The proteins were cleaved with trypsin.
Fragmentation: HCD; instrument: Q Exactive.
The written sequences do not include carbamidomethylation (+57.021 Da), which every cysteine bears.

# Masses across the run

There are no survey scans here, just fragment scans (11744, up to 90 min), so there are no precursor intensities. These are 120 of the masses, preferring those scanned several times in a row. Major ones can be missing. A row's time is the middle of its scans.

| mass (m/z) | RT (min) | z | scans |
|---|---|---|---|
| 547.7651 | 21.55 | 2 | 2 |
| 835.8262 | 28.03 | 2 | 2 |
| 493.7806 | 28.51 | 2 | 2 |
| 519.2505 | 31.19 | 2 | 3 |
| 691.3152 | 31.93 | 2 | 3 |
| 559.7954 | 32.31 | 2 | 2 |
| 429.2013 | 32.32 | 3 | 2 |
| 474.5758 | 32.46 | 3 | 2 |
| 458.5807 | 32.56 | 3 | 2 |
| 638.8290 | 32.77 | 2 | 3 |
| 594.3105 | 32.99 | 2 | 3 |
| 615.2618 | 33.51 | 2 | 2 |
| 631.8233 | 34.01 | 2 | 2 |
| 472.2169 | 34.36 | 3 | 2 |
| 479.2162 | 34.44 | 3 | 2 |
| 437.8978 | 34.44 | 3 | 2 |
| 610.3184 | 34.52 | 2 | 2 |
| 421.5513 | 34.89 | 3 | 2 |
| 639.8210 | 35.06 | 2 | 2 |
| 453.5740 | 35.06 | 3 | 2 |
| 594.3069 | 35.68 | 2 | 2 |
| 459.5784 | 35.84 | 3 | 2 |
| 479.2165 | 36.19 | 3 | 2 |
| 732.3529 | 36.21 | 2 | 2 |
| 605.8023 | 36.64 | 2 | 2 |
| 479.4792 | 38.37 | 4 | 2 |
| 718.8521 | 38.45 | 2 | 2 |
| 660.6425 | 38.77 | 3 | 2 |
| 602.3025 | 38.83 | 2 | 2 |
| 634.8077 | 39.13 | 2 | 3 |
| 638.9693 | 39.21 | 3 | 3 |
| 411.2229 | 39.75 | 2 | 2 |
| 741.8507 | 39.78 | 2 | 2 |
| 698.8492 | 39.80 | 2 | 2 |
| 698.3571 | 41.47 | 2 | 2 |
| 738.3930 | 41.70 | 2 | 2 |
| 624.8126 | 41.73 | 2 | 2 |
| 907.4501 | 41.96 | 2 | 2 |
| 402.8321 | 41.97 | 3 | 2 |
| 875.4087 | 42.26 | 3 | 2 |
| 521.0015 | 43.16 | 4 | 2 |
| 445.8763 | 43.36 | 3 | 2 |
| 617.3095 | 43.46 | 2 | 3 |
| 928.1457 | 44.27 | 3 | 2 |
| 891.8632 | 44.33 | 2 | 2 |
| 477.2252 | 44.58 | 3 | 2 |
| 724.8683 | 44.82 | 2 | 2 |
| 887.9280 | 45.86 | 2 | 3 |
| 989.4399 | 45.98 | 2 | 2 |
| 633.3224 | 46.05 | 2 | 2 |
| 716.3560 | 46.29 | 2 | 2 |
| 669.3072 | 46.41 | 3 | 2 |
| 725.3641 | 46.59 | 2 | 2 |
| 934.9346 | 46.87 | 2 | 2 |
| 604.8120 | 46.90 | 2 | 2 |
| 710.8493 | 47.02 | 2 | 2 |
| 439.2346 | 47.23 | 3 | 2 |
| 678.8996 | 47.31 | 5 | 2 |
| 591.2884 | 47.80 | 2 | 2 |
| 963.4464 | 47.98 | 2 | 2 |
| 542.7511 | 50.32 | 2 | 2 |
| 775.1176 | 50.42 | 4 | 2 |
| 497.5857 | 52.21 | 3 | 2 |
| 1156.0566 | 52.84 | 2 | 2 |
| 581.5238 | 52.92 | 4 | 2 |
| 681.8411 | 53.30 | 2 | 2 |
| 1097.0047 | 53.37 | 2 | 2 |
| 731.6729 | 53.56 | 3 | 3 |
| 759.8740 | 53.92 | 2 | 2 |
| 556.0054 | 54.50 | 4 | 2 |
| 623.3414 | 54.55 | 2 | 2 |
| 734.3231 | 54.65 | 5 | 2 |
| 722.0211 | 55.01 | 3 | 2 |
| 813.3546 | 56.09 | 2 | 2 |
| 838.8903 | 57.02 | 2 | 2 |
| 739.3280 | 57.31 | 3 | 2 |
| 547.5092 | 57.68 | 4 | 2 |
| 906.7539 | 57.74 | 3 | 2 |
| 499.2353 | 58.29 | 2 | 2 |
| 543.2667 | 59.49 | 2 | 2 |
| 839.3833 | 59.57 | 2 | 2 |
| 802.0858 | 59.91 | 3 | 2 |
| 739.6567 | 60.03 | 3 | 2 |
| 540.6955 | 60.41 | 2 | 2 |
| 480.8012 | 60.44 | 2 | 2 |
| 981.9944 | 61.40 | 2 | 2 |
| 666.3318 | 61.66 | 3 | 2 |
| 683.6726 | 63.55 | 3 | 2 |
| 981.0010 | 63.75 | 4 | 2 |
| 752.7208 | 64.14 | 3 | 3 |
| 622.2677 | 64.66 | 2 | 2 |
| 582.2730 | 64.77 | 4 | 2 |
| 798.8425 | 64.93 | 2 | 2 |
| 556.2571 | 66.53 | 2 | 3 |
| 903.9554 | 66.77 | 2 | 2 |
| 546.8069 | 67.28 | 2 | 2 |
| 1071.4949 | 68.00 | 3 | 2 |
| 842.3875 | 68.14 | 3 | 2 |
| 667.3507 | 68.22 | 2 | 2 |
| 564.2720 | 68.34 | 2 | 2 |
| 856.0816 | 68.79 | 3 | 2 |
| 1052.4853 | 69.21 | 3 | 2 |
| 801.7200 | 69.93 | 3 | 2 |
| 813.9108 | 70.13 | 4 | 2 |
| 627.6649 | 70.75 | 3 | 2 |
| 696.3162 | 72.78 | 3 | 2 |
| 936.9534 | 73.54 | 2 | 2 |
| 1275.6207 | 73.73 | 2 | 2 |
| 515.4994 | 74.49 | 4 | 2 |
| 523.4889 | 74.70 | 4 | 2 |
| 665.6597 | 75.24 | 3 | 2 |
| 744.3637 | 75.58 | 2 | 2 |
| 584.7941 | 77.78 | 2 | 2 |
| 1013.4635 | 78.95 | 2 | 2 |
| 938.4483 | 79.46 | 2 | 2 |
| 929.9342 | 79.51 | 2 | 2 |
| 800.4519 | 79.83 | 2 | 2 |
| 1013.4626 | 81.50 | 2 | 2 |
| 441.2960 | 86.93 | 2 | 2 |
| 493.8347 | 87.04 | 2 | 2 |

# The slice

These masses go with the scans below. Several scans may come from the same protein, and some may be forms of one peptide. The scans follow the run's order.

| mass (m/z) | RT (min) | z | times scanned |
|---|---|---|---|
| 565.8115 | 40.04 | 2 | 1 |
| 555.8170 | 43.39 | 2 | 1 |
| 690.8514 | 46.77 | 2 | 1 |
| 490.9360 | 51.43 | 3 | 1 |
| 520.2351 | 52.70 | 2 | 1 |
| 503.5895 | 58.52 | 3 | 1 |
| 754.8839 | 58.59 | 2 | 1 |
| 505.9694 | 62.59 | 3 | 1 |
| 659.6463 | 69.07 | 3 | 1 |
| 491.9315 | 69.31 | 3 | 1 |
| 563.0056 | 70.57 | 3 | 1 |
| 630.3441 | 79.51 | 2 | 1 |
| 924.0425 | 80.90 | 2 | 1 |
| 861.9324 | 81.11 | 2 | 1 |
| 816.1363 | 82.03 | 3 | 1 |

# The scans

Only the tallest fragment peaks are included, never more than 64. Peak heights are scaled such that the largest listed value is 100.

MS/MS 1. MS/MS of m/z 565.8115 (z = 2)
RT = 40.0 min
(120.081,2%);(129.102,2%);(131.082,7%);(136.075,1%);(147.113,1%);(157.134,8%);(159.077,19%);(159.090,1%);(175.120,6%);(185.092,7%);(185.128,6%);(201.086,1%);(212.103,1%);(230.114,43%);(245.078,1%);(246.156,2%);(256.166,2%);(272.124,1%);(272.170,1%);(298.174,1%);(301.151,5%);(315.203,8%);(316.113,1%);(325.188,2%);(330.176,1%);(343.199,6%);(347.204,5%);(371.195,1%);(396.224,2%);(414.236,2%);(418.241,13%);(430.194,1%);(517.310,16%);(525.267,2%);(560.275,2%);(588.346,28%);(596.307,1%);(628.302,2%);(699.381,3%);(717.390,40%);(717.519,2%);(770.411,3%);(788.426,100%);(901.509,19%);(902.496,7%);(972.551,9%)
Rank 1: SAAIAEAVATAR
Confidence in the match: high
Fragment ions:
* 788.426 = y8
* 230.114 = b3
* 717.390 = y7
* 588.346 = y6
* 901.509 = y9
* 159.077 = b2
* 517.310 = y5
* 418.241 = y4
* 972.551 = y10
* 315.203 = a4
* 157.134 = internal AI-CO
* 131.082 = a2
* 343.199 = b4
* 175.120 = y1
* 185.128 = internal AI
* 347.204 = y3
* 699.381 = y7-H2O
* 770.411 = y8-H2O
* 246.156 = y2
* 256.166 = internal AAI
* 414.236 = b5
* 396.224 = b5-H2O
* 325.188 = b4-H2O
* 525.267 = b6-H2O
* 201.086 = internal AE
* 272.124 = internal AEA
* 596.307 = b7-H2O
* 330.176 = y3-NH3
* 212.103 = b3-H2O
* 371.195 = internal AEAV

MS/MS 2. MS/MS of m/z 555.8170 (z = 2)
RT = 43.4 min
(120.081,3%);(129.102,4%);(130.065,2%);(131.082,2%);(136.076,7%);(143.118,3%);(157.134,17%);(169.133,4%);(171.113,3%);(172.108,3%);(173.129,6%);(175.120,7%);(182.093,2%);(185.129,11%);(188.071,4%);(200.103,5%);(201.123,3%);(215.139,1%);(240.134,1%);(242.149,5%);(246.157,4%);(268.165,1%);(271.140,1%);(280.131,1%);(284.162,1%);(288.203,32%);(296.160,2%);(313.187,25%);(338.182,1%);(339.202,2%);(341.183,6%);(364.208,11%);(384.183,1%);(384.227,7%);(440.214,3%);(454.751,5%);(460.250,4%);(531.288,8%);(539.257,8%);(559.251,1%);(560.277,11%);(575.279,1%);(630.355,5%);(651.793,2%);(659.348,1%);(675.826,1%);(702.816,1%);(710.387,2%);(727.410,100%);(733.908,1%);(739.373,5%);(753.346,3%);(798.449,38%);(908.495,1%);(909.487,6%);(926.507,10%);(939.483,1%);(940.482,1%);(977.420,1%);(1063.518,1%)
Rank 1: ALQAPVAGDLR
Confidence in the match: high
Fragment ions:
* 727.410 = y7
* 798.449 = y8
* 288.203 = y2
* 313.187 = b3
* 157.134 = a2
* 185.129 = b2
* 364.208 = y7++
* 926.507 = y9
* 531.288 = y5
* 175.120 = y1
* 384.227 = b4
* 909.487 = y9-NH3
* 200.103 = internal QA
* 454.751 = y9-H2O++
* 242.149 = internal LQ
* 630.355 = y6
* 460.250 = y4
* 440.214 = internal PVAGD
* 172.108 = internal QA-CO
* 171.113 = internal VA
* 143.118 = internal VA-CO
* 296.160 = b3-NH3
* 339.202 = internal APVA
* 710.387 = y7-NH3
* 908.495 = y9-H2O
* 268.165 = internal APV

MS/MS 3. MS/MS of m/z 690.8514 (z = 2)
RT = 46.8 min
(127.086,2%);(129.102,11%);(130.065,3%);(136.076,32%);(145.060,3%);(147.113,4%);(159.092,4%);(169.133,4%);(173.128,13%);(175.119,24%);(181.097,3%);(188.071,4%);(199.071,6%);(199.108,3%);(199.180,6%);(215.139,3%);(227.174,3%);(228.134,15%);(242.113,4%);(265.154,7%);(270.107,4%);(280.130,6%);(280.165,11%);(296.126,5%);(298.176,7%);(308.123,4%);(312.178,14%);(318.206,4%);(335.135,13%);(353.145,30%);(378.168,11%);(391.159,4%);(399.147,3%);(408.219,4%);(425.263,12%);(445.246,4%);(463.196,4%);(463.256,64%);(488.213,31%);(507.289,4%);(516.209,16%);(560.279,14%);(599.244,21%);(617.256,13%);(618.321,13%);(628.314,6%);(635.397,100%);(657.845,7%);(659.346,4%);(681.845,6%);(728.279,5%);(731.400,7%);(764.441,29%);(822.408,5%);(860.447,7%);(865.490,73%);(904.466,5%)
Rank 1: (-17.03)-QPSGYTEPILHR
Confidence in the match: high
Fragment ions:
* 635.397 = y5
* 865.490 = y7
* 136.076 = Imm-Y
* 488.213 = a5
* 353.145 = b4
* 764.441 = y6
* 175.119 = y1
* 599.244 = b6-H2O
* 516.209 = b5
* 312.178 = y2
* 335.135 = b4-H2O
* 617.256 = b6
* 425.263 = y3
* 199.180 = internal IL-CO
* 681.845 = p-H2O++
* 296.126 = b3
* 308.123 = internal SGY
* 242.113 = internal PSG
* 227.174 = internal IL
* 181.097 = a2
* 145.060 = internal SG

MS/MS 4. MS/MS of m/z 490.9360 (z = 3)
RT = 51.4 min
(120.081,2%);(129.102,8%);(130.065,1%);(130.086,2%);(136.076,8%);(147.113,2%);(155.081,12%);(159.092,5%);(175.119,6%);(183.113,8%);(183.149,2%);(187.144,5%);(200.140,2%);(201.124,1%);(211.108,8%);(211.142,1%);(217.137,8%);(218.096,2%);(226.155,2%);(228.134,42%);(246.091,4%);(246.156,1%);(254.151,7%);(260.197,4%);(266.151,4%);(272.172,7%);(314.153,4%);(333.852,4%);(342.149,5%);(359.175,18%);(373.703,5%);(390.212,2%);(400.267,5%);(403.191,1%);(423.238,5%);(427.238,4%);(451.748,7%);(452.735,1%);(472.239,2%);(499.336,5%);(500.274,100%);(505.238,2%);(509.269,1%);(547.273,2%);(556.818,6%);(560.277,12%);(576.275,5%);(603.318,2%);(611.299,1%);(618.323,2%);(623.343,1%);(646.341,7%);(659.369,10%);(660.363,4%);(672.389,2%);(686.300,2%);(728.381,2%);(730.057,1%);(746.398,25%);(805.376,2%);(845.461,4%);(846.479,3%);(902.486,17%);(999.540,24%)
Rank 1: LNMIPGVSCVKPR
Confidence in the match: high
Fragment ions:
* 500.274 = y9++
* 228.134 = b2
* 746.398 = y6
* 999.540 = y9
* 359.175 = b3
* 902.486 = y8
* 155.081 = internal PG
* 659.369 = y5
* 211.108 = b2-NH3
* 272.172 = y2
* 451.748 = y8++
* 254.151 = internal PGV
* 175.119 = y1
* 556.818 = y10++
* 342.149 = b3-NH3
* 373.703 = y6++
* 400.267 = y3
* 423.238 = y7++
* 499.336 = y4
* 246.091 = internal NM
* 845.461 = y7
* 183.149 = internal IP-CO
* 728.381 = y6-H2O
* 200.140 = a2
* 218.096 = internal NM-CO
* 226.155 = internal KP
* 211.142 = internal IP

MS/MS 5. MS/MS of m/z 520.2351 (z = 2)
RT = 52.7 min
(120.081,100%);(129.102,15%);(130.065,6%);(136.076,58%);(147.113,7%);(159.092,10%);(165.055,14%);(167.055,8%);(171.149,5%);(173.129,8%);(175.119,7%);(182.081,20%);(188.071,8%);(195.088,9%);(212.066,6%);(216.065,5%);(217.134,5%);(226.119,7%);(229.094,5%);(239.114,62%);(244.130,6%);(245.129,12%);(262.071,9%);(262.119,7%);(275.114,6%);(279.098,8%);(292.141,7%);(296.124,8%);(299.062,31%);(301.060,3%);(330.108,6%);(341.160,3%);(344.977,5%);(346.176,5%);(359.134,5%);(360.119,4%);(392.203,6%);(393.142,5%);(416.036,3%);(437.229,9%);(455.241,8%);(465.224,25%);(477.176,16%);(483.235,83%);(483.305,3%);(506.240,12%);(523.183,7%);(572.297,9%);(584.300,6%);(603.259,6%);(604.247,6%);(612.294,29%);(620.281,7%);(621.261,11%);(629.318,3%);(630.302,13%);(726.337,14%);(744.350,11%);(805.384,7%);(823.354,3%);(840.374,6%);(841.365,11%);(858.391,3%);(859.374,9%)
Rank 1: HTPFFNNY
Confidence in the match: high
Fragment ions:
* 120.081 = Imm-F
* 483.235 = b4
* 239.114 = b2
* 136.076 = Imm-Y
* 612.294 = b5-H2O
* 465.224 = b4-H2O
* 182.081 = y1
* 726.337 = b6-H2O
* 630.302 = b5
* 245.129 = internal PF
* 506.240 = internal PFFN
* 744.350 = b6
* 841.365 = b7-NH3
* 455.241 = a4
* 279.098 = y2-NH3
* 296.124 = y2
* 620.281 = internal PFFNN
* 262.119 = internal FN
* 840.374 = b7-H2O
* 217.134 = internal PF-CO
* 229.094 = internal NN
* 393.142 = y3-NH3
* 346.176 = internal TPF
* 858.391 = b7

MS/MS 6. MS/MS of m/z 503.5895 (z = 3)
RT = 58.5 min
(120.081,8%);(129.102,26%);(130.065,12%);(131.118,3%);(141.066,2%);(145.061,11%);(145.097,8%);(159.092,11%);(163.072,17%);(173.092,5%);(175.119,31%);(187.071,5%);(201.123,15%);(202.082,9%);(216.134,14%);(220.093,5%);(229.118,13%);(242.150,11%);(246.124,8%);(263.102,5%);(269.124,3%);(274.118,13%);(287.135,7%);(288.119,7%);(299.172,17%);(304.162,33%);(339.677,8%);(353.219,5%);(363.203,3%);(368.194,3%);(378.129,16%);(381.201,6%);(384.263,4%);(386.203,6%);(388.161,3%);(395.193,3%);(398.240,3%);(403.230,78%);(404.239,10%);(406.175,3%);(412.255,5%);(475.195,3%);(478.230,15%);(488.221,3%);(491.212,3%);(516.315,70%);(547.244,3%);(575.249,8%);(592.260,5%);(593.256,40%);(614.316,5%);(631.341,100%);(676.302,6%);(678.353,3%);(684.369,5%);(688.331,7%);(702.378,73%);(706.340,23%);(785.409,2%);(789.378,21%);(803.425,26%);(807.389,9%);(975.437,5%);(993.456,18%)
Rank 1: SKFDDLTADLVER
Confidence in the match: high
Fragment ions:
* 631.341 = y5
* 403.230 = y3
* 702.378 = y6
* 516.315 = y4
* 593.256 = b5
* 304.162 = y2
* 175.119 = y1
* 803.425 = y7
* 706.340 = b6
* 789.378 = b7-H2O
* 993.456 = b9
* 378.129 = internal FDD
* 201.123 = internal DL-CO
* 478.230 = b4
* 216.134 = b2
* 229.118 = internal DL
* 807.389 = b7
* 120.081 = Imm-F
* 145.097 = internal TA-CO
* 575.249 = b5-H2O
* 287.135 = y2-NH3
* 288.119 = internal TAD
* 688.331 = b6-H2O
* 386.203 = y3-NH3
* 187.071 = internal AD
* 173.092 = internal TA
* 614.316 = y5-NH3
* 263.102 = internal FD
* 684.369 = y6-H2O
* 975.437 = b9-H2O
* 491.212 = internal FDDL
* 363.203 = b3
* 488.221 = b9-H2O++
* 395.193 = b7-H2O++
* 785.409 = y7-H2O

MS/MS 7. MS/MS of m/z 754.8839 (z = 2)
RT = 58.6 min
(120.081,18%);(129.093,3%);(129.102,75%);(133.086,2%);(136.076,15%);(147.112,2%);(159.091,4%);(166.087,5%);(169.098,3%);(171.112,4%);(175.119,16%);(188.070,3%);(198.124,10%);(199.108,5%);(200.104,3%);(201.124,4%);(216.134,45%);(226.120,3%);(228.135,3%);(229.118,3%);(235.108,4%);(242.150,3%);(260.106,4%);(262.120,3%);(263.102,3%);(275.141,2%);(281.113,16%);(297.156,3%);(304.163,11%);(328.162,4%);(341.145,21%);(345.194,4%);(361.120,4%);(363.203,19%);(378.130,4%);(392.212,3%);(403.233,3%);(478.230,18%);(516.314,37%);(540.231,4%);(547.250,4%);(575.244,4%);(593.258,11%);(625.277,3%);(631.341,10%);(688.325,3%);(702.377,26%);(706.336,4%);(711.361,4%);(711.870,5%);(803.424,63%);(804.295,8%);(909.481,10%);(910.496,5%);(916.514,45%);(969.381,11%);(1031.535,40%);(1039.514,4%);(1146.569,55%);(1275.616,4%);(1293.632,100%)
The same neutral mass as scan 6, in a different charge state and at about the same time. The peaks in common include that scan's b6, y1, y2, y3, y4, y5, y6 and y7.
Rank 1: SKFDDLTADLVER
Confidence in the match: high
Fragment ions:
* 1293.632 = y11
* 803.424 = y7
* 1146.569 = y10
* 216.134 = b2
* 916.514 = y8
* 1031.535 = y9
* 516.314 = y4
* 702.377 = y6
* 363.203 = b3
* 120.081 = Imm-F
* 478.230 = b4
* 175.119 = y1
* 304.163 = y2
* 593.258 = b5
* 631.341 = y5
* 198.124 = b2-H2O
* 199.108 = b2-NH3
* 345.194 = b3-H2O
* 706.336 = b6
* 575.244 = b5-H2O
* 378.130 = internal FDD
* 235.108 = internal FD-CO
* 1275.616 = y11-H2O
* 201.124 = internal DL-CO
* 711.361 = y12++
* 688.325 = b6-H2O
* 403.233 = y3
* 229.118 = internal DL
* 263.102 = internal FD

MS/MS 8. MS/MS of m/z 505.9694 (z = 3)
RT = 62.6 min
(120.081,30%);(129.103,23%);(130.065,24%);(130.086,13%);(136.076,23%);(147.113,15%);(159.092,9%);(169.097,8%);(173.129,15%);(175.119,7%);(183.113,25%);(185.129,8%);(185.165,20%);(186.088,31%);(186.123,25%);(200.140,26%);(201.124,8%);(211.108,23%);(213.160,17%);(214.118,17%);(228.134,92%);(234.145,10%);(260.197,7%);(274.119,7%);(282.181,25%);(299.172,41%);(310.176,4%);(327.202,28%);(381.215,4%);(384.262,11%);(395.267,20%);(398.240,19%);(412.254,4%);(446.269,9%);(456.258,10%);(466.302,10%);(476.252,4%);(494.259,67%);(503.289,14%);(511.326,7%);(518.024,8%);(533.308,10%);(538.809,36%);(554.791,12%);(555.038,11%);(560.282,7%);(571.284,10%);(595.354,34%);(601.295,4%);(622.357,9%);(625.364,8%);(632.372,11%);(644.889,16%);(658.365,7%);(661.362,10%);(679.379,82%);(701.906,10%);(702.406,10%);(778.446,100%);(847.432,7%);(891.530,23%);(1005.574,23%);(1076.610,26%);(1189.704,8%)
Rank 1: LNVLANIVGKPYSK
Confidence in the match: high
Fragment ions:
* 778.446 = y7
* 228.134 = b2
* 679.379 = y6
* 494.259 = y4
* 299.172 = internal LAN
* 538.809 = y10++
* 595.354 = y11++
* 186.088 = internal AN
* 327.202 = b3
* 1076.610 = y10
* 200.140 = a2
* 186.123 = internal GK
* 136.076 = Imm-Y
* 891.530 = y8
* 1005.574 = y9
* 211.108 = b2-NH3
* 129.103 = y1-H2O
* 185.165 = internal VL-CO
* 398.240 = internal NVLA
* 214.118 = internal NV
* 213.160 = internal VL
* 644.889 = y12++
* 147.113 = y1
* 503.289 = y9++
* 130.086 = y1-NH3
* 234.145 = y2
* 661.362 = y6-H2O
* 702.406 = y13++ 13C
* 701.906 = y13++
* 622.357 = y5
* 446.269 = y8++
* 1189.704 = y11
* 185.129 = internal LA
* 625.364 = b6
* 511.326 = b5
* 381.215 = y7-NH3++
* 476.252 = y4-H2O
* 310.176 = b3-NH3
* 412.254 = internal LANI

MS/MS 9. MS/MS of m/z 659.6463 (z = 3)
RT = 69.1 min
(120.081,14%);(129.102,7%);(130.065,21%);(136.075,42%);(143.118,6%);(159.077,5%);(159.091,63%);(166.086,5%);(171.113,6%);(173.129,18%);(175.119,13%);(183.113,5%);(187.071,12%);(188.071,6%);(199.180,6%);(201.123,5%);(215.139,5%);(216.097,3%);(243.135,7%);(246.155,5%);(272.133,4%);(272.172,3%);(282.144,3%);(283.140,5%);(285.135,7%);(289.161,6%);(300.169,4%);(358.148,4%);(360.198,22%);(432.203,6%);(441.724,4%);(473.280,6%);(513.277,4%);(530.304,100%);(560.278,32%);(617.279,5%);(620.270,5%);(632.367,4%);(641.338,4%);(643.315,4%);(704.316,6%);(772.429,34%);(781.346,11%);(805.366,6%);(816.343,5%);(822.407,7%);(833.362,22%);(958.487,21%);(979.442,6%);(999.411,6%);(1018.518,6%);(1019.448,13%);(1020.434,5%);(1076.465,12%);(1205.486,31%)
Rank 1: FHFQGSEWGELEGIANR
Confidence in the match: high
Fragment ions:
* 530.304 = y5
* 159.091 = Imm-W
* 772.429 = y7
* 1205.486 = b10
* 360.198 = y3
* 833.362 = b7
* 958.487 = y9
* 120.081 = Imm-F
* 1019.448 = b8
* 175.119 = y1
* 187.071 = internal GE
* 1076.465 = b9
* 243.135 = internal EL
* 285.135 = b2
* 805.366 = a7
* 143.118 = internal GI-CO
* 704.316 = b6
* 171.113 = internal GI
* 473.280 = y4
* 289.161 = y2
* 432.203 = b3
* 215.139 = internal EL-CO
* 617.279 = b5
* 159.077 = internal GE-CO
* 641.338 = y6-H2O
* 513.277 = y5-NH3
* 272.133 = y2-NH3

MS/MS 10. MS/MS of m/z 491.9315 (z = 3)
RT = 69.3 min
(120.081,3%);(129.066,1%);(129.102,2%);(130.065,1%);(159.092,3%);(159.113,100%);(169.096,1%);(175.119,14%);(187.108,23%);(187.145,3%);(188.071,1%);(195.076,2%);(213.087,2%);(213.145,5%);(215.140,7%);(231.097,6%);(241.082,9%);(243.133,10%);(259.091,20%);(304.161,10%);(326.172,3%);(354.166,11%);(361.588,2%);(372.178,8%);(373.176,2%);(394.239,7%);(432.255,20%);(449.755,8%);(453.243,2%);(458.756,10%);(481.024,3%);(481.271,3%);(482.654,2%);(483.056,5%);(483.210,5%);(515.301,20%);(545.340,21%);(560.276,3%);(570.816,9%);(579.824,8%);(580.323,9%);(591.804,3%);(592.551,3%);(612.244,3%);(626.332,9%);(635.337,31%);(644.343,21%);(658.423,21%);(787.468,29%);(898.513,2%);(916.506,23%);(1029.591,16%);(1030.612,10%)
Rank 1: SVEELEELLKER
Confidence in the match: high
Fragment ions:
* 159.113 = a2
* 635.337 = y10-H2O++
* 787.468 = y6
* 187.108 = b2
* 916.506 = y7
* 545.340 = y4
* 658.423 = y5
* 644.343 = y10++
* 432.255 = y3
* 515.301 = y8++
* 259.091 = internal EE
* 1029.591 = y8
* 175.119 = y1
* 354.166 = internal EEL-H2O
* 304.161 = y2
* 458.756 = y7++
* 243.133 = internal EL
* 241.082 = internal EE-H2O
* 580.323 = y9++ 13C
* 570.816 = y9-H2O++
* 579.824 = y9++
* 372.178 = internal EEL
* 449.755 = y7-H2O++
* 215.140 = internal EL-CO
* 394.239 = y6++
* 231.097 = internal EE-CO
* 169.096 = b2-H2O

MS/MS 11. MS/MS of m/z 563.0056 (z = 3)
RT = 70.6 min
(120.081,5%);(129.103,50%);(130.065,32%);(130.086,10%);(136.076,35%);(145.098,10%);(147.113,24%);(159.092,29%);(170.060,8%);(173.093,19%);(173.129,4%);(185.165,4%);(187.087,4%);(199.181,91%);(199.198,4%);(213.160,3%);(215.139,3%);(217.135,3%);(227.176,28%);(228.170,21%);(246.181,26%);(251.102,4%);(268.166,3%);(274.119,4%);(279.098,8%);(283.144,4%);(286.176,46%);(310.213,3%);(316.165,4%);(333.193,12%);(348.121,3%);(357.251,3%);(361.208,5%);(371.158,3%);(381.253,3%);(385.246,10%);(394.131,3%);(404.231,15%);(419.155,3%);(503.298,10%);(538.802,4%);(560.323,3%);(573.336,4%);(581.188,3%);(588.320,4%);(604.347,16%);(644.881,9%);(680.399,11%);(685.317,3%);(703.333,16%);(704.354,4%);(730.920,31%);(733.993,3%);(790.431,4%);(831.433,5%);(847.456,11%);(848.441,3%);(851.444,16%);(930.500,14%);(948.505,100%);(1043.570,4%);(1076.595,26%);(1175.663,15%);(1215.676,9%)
Rank 1: LITAIVKPFTLEDVK
Confidence in the match: high
Fragment ions:
* 948.505 = y8
* 199.181 = a2
* 129.103 = y1-H2O
* 286.176 = internal ITA
* 730.920 = y13++
* 227.176 = b2
* 246.181 = y2
* 1076.595 = y9
* 147.113 = y1
* 228.170 = y2-H2O
* 173.093 = internal TA
* 851.444 = y7
* 703.333 = internal PFTLED
* 1175.663 = y10
* 930.500 = y8-H2O
* 680.399 = y12++
* 385.246 = internal TAIV
* 145.098 = internal TA-CO
* 130.086 = y1-NH3
* 644.881 = y11++
* 120.081 = Imm-F
* 361.208 = y3
* 185.165 = internal IV-CO
* 538.802 = y9++
* 310.213 = b3-H2O
* 213.160 = internal IV
* 215.139 = internal IT
* 381.253 = b4-H2O
* 268.166 = internal ITA-H2O

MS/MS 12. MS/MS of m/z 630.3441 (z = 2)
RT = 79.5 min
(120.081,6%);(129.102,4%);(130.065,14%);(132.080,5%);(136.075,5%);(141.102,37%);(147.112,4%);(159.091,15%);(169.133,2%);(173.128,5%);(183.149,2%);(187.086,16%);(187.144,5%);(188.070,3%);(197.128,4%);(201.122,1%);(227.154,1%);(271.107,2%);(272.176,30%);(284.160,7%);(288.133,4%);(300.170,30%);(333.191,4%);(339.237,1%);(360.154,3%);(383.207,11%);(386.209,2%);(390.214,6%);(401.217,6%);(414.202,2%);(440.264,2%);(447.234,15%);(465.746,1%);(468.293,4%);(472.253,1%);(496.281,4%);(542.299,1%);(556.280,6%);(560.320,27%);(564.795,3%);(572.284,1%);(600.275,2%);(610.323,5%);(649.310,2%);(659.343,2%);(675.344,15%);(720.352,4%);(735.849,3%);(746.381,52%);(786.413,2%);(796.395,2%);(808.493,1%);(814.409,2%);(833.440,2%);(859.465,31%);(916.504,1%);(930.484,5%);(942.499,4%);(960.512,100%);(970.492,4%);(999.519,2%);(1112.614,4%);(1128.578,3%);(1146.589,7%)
Rank 1: LWTIADLGGWK
Confidence in the match: high
Fragment ions:
* 960.512 = y9
* 746.381 = y7
* 859.465 = y8
* 272.176 = a2
* 300.170 = b2
* 560.320 = y5
* 447.234 = y4
* 159.091 = Imm-W
* 675.344 = y6
* 383.207 = b3-H2O
* 1146.589 = y10
* 401.217 = b3
* 390.214 = y3
* 129.102 = y1-H2O
* 147.112 = y1
* 942.499 = y9-H2O
* 333.191 = y2
* 288.133 = internal WT
* 564.795 = y10-H2O++
* 1128.578 = y10-H2O
* 472.253 = internal WTIA

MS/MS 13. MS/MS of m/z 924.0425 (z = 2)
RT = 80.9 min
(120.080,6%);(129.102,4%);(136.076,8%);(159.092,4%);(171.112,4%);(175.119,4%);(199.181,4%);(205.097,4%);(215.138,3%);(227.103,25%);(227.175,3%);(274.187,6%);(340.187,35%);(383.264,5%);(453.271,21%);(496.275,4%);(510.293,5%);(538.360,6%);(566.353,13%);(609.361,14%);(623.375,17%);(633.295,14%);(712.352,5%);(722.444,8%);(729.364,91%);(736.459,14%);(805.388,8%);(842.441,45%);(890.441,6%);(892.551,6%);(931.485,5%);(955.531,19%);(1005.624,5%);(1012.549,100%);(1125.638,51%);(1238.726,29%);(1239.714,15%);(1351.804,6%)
Rank 1: LGVPEILLGIIPGGGGTQR
Confidence in the match: high
Fragment ions:
* 1012.549 = y11
* 729.364 = y8
* 1125.638 = y12
* 842.441 = y9
* 340.187 = internal PEI
* 1238.726 = y13
* 227.103 = internal PE
* 453.271 = internal PEIL
* 955.531 = y10
* 623.375 = internal PEILLG
* 609.361 = b6
* 566.353 = internal PEILL
* 722.444 = b7
* 1351.804 = y14
* 892.551 = b9
* 1005.624 = b10
* 199.181 = internal IL-CO
* 496.275 = b5
* 175.119 = y1
* 171.112 = b2
* 227.175 = internal IL

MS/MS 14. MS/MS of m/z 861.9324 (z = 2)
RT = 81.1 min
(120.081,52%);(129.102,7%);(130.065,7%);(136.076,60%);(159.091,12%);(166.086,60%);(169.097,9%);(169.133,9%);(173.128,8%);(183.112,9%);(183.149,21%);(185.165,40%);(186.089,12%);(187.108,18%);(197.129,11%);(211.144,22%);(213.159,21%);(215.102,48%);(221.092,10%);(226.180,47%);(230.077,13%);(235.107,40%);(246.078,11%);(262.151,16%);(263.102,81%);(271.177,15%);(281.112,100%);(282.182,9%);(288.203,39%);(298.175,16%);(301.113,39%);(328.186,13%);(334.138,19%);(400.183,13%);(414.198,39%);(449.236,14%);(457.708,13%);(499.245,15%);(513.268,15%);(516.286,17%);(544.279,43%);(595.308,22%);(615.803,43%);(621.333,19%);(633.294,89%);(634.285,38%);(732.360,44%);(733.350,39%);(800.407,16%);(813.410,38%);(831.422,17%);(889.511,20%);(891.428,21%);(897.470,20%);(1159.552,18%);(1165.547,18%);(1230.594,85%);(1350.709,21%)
Rank 1: FDAPISTVVDNALVDF
Confidence in the match: high
Fragment ions:
* 281.112 = y2
* 1230.594 = b12
* 263.102 = b2
* 166.086 = y1
* 120.081 = Imm-F
* 732.360 = b7
* 544.279 = b5
* 235.107 = a2
* 414.198 = internal DNAL
* 301.113 = internal DNA
* 813.410 = b8-H2O
* 334.138 = b3
* 1159.552 = b11
* 831.422 = b8
* 298.175 = internal PIS
* 400.183 = internal VDNA
* 328.186 = internal LVD
* 282.182 = internal API

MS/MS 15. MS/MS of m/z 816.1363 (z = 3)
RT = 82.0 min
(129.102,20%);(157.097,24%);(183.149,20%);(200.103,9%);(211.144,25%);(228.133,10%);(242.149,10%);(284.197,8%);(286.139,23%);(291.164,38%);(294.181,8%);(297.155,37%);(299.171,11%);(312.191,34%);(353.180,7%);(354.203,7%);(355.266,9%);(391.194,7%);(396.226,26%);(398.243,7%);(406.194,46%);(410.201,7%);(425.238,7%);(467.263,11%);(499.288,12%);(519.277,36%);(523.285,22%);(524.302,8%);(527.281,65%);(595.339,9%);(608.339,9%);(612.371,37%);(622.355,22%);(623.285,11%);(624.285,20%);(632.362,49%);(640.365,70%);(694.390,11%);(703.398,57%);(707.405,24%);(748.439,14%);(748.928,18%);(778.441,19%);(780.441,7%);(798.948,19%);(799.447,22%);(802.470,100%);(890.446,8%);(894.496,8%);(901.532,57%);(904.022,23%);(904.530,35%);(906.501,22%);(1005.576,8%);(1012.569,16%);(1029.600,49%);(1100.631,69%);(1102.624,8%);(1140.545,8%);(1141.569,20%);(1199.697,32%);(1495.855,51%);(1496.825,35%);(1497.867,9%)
Rank 1: GVELGALPITPAQVAQVVALIDSGK
Confidence in the match: high
Fragment ions:
* 802.470 = y8
* 640.365 = b7
* 1100.631 = y11
* 527.281 = b6
* 901.532 = y9
* 703.398 = y7
* 1495.855 = y15
* 1029.600 = y10
* 632.362 = y6
* 406.194 = y4
* 291.164 = y3
* 612.371 = a7
* 297.155 = internal PAQ
* 519.277 = y5
* 904.530 = y18++ 13C
* 312.191 = internal PIT
* 1199.697 = y12
* 396.226 = internal PAQV
* 211.144 = internal LP
* 157.097 = b2
* 286.139 = b3
* 904.022 = y18++
* 622.355 = b7-H2O
* 799.447 = y16++ 13C
* 183.149 = internal LP-CO
* 129.102 = a2
* 798.948 = y16++
* 1012.569 = y10-NH3
* 748.439 = y15++
* 499.288 = a6
* 467.263 = internal PAQVA
* 299.171 = internal AQV
* 228.133 = internal QV
* 242.149 = internal LGA
* 608.339 = internal PITPAQ
* 200.103 = internal AQ
* 294.181 = internal PIT-H2O
* 284.197 = internal VAL
* 398.243 = internal VAQV

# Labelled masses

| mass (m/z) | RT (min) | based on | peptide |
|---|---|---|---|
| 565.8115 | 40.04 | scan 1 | SAAIAEAVATAR |
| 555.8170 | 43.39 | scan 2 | ALQAPVAGDLR |
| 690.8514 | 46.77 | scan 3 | (-17.03)-QPSGYTEPILHR |
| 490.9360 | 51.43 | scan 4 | LNMIPGVSCVKPR |
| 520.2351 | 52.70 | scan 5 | HTPFFNNY |
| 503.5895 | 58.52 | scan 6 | SKFDDLTADLVER |
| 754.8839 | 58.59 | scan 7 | SKFDDLTADLVER |
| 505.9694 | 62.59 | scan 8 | LNVLANIVGKPYSK |
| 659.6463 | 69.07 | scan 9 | FHFQGSEWGELEGIANR |
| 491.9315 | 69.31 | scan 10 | SVEELEELLKER |
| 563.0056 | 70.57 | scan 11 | LITAIVKPFTLEDVK |
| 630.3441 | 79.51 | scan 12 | LWTIADLGGWK |
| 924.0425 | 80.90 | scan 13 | LGVPEILLGIIPGGGGTQR |
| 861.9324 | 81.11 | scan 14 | FDAPISTVVDNALVDF |
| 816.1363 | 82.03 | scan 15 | GVELGALPITPAQVAQVVALIDSGK |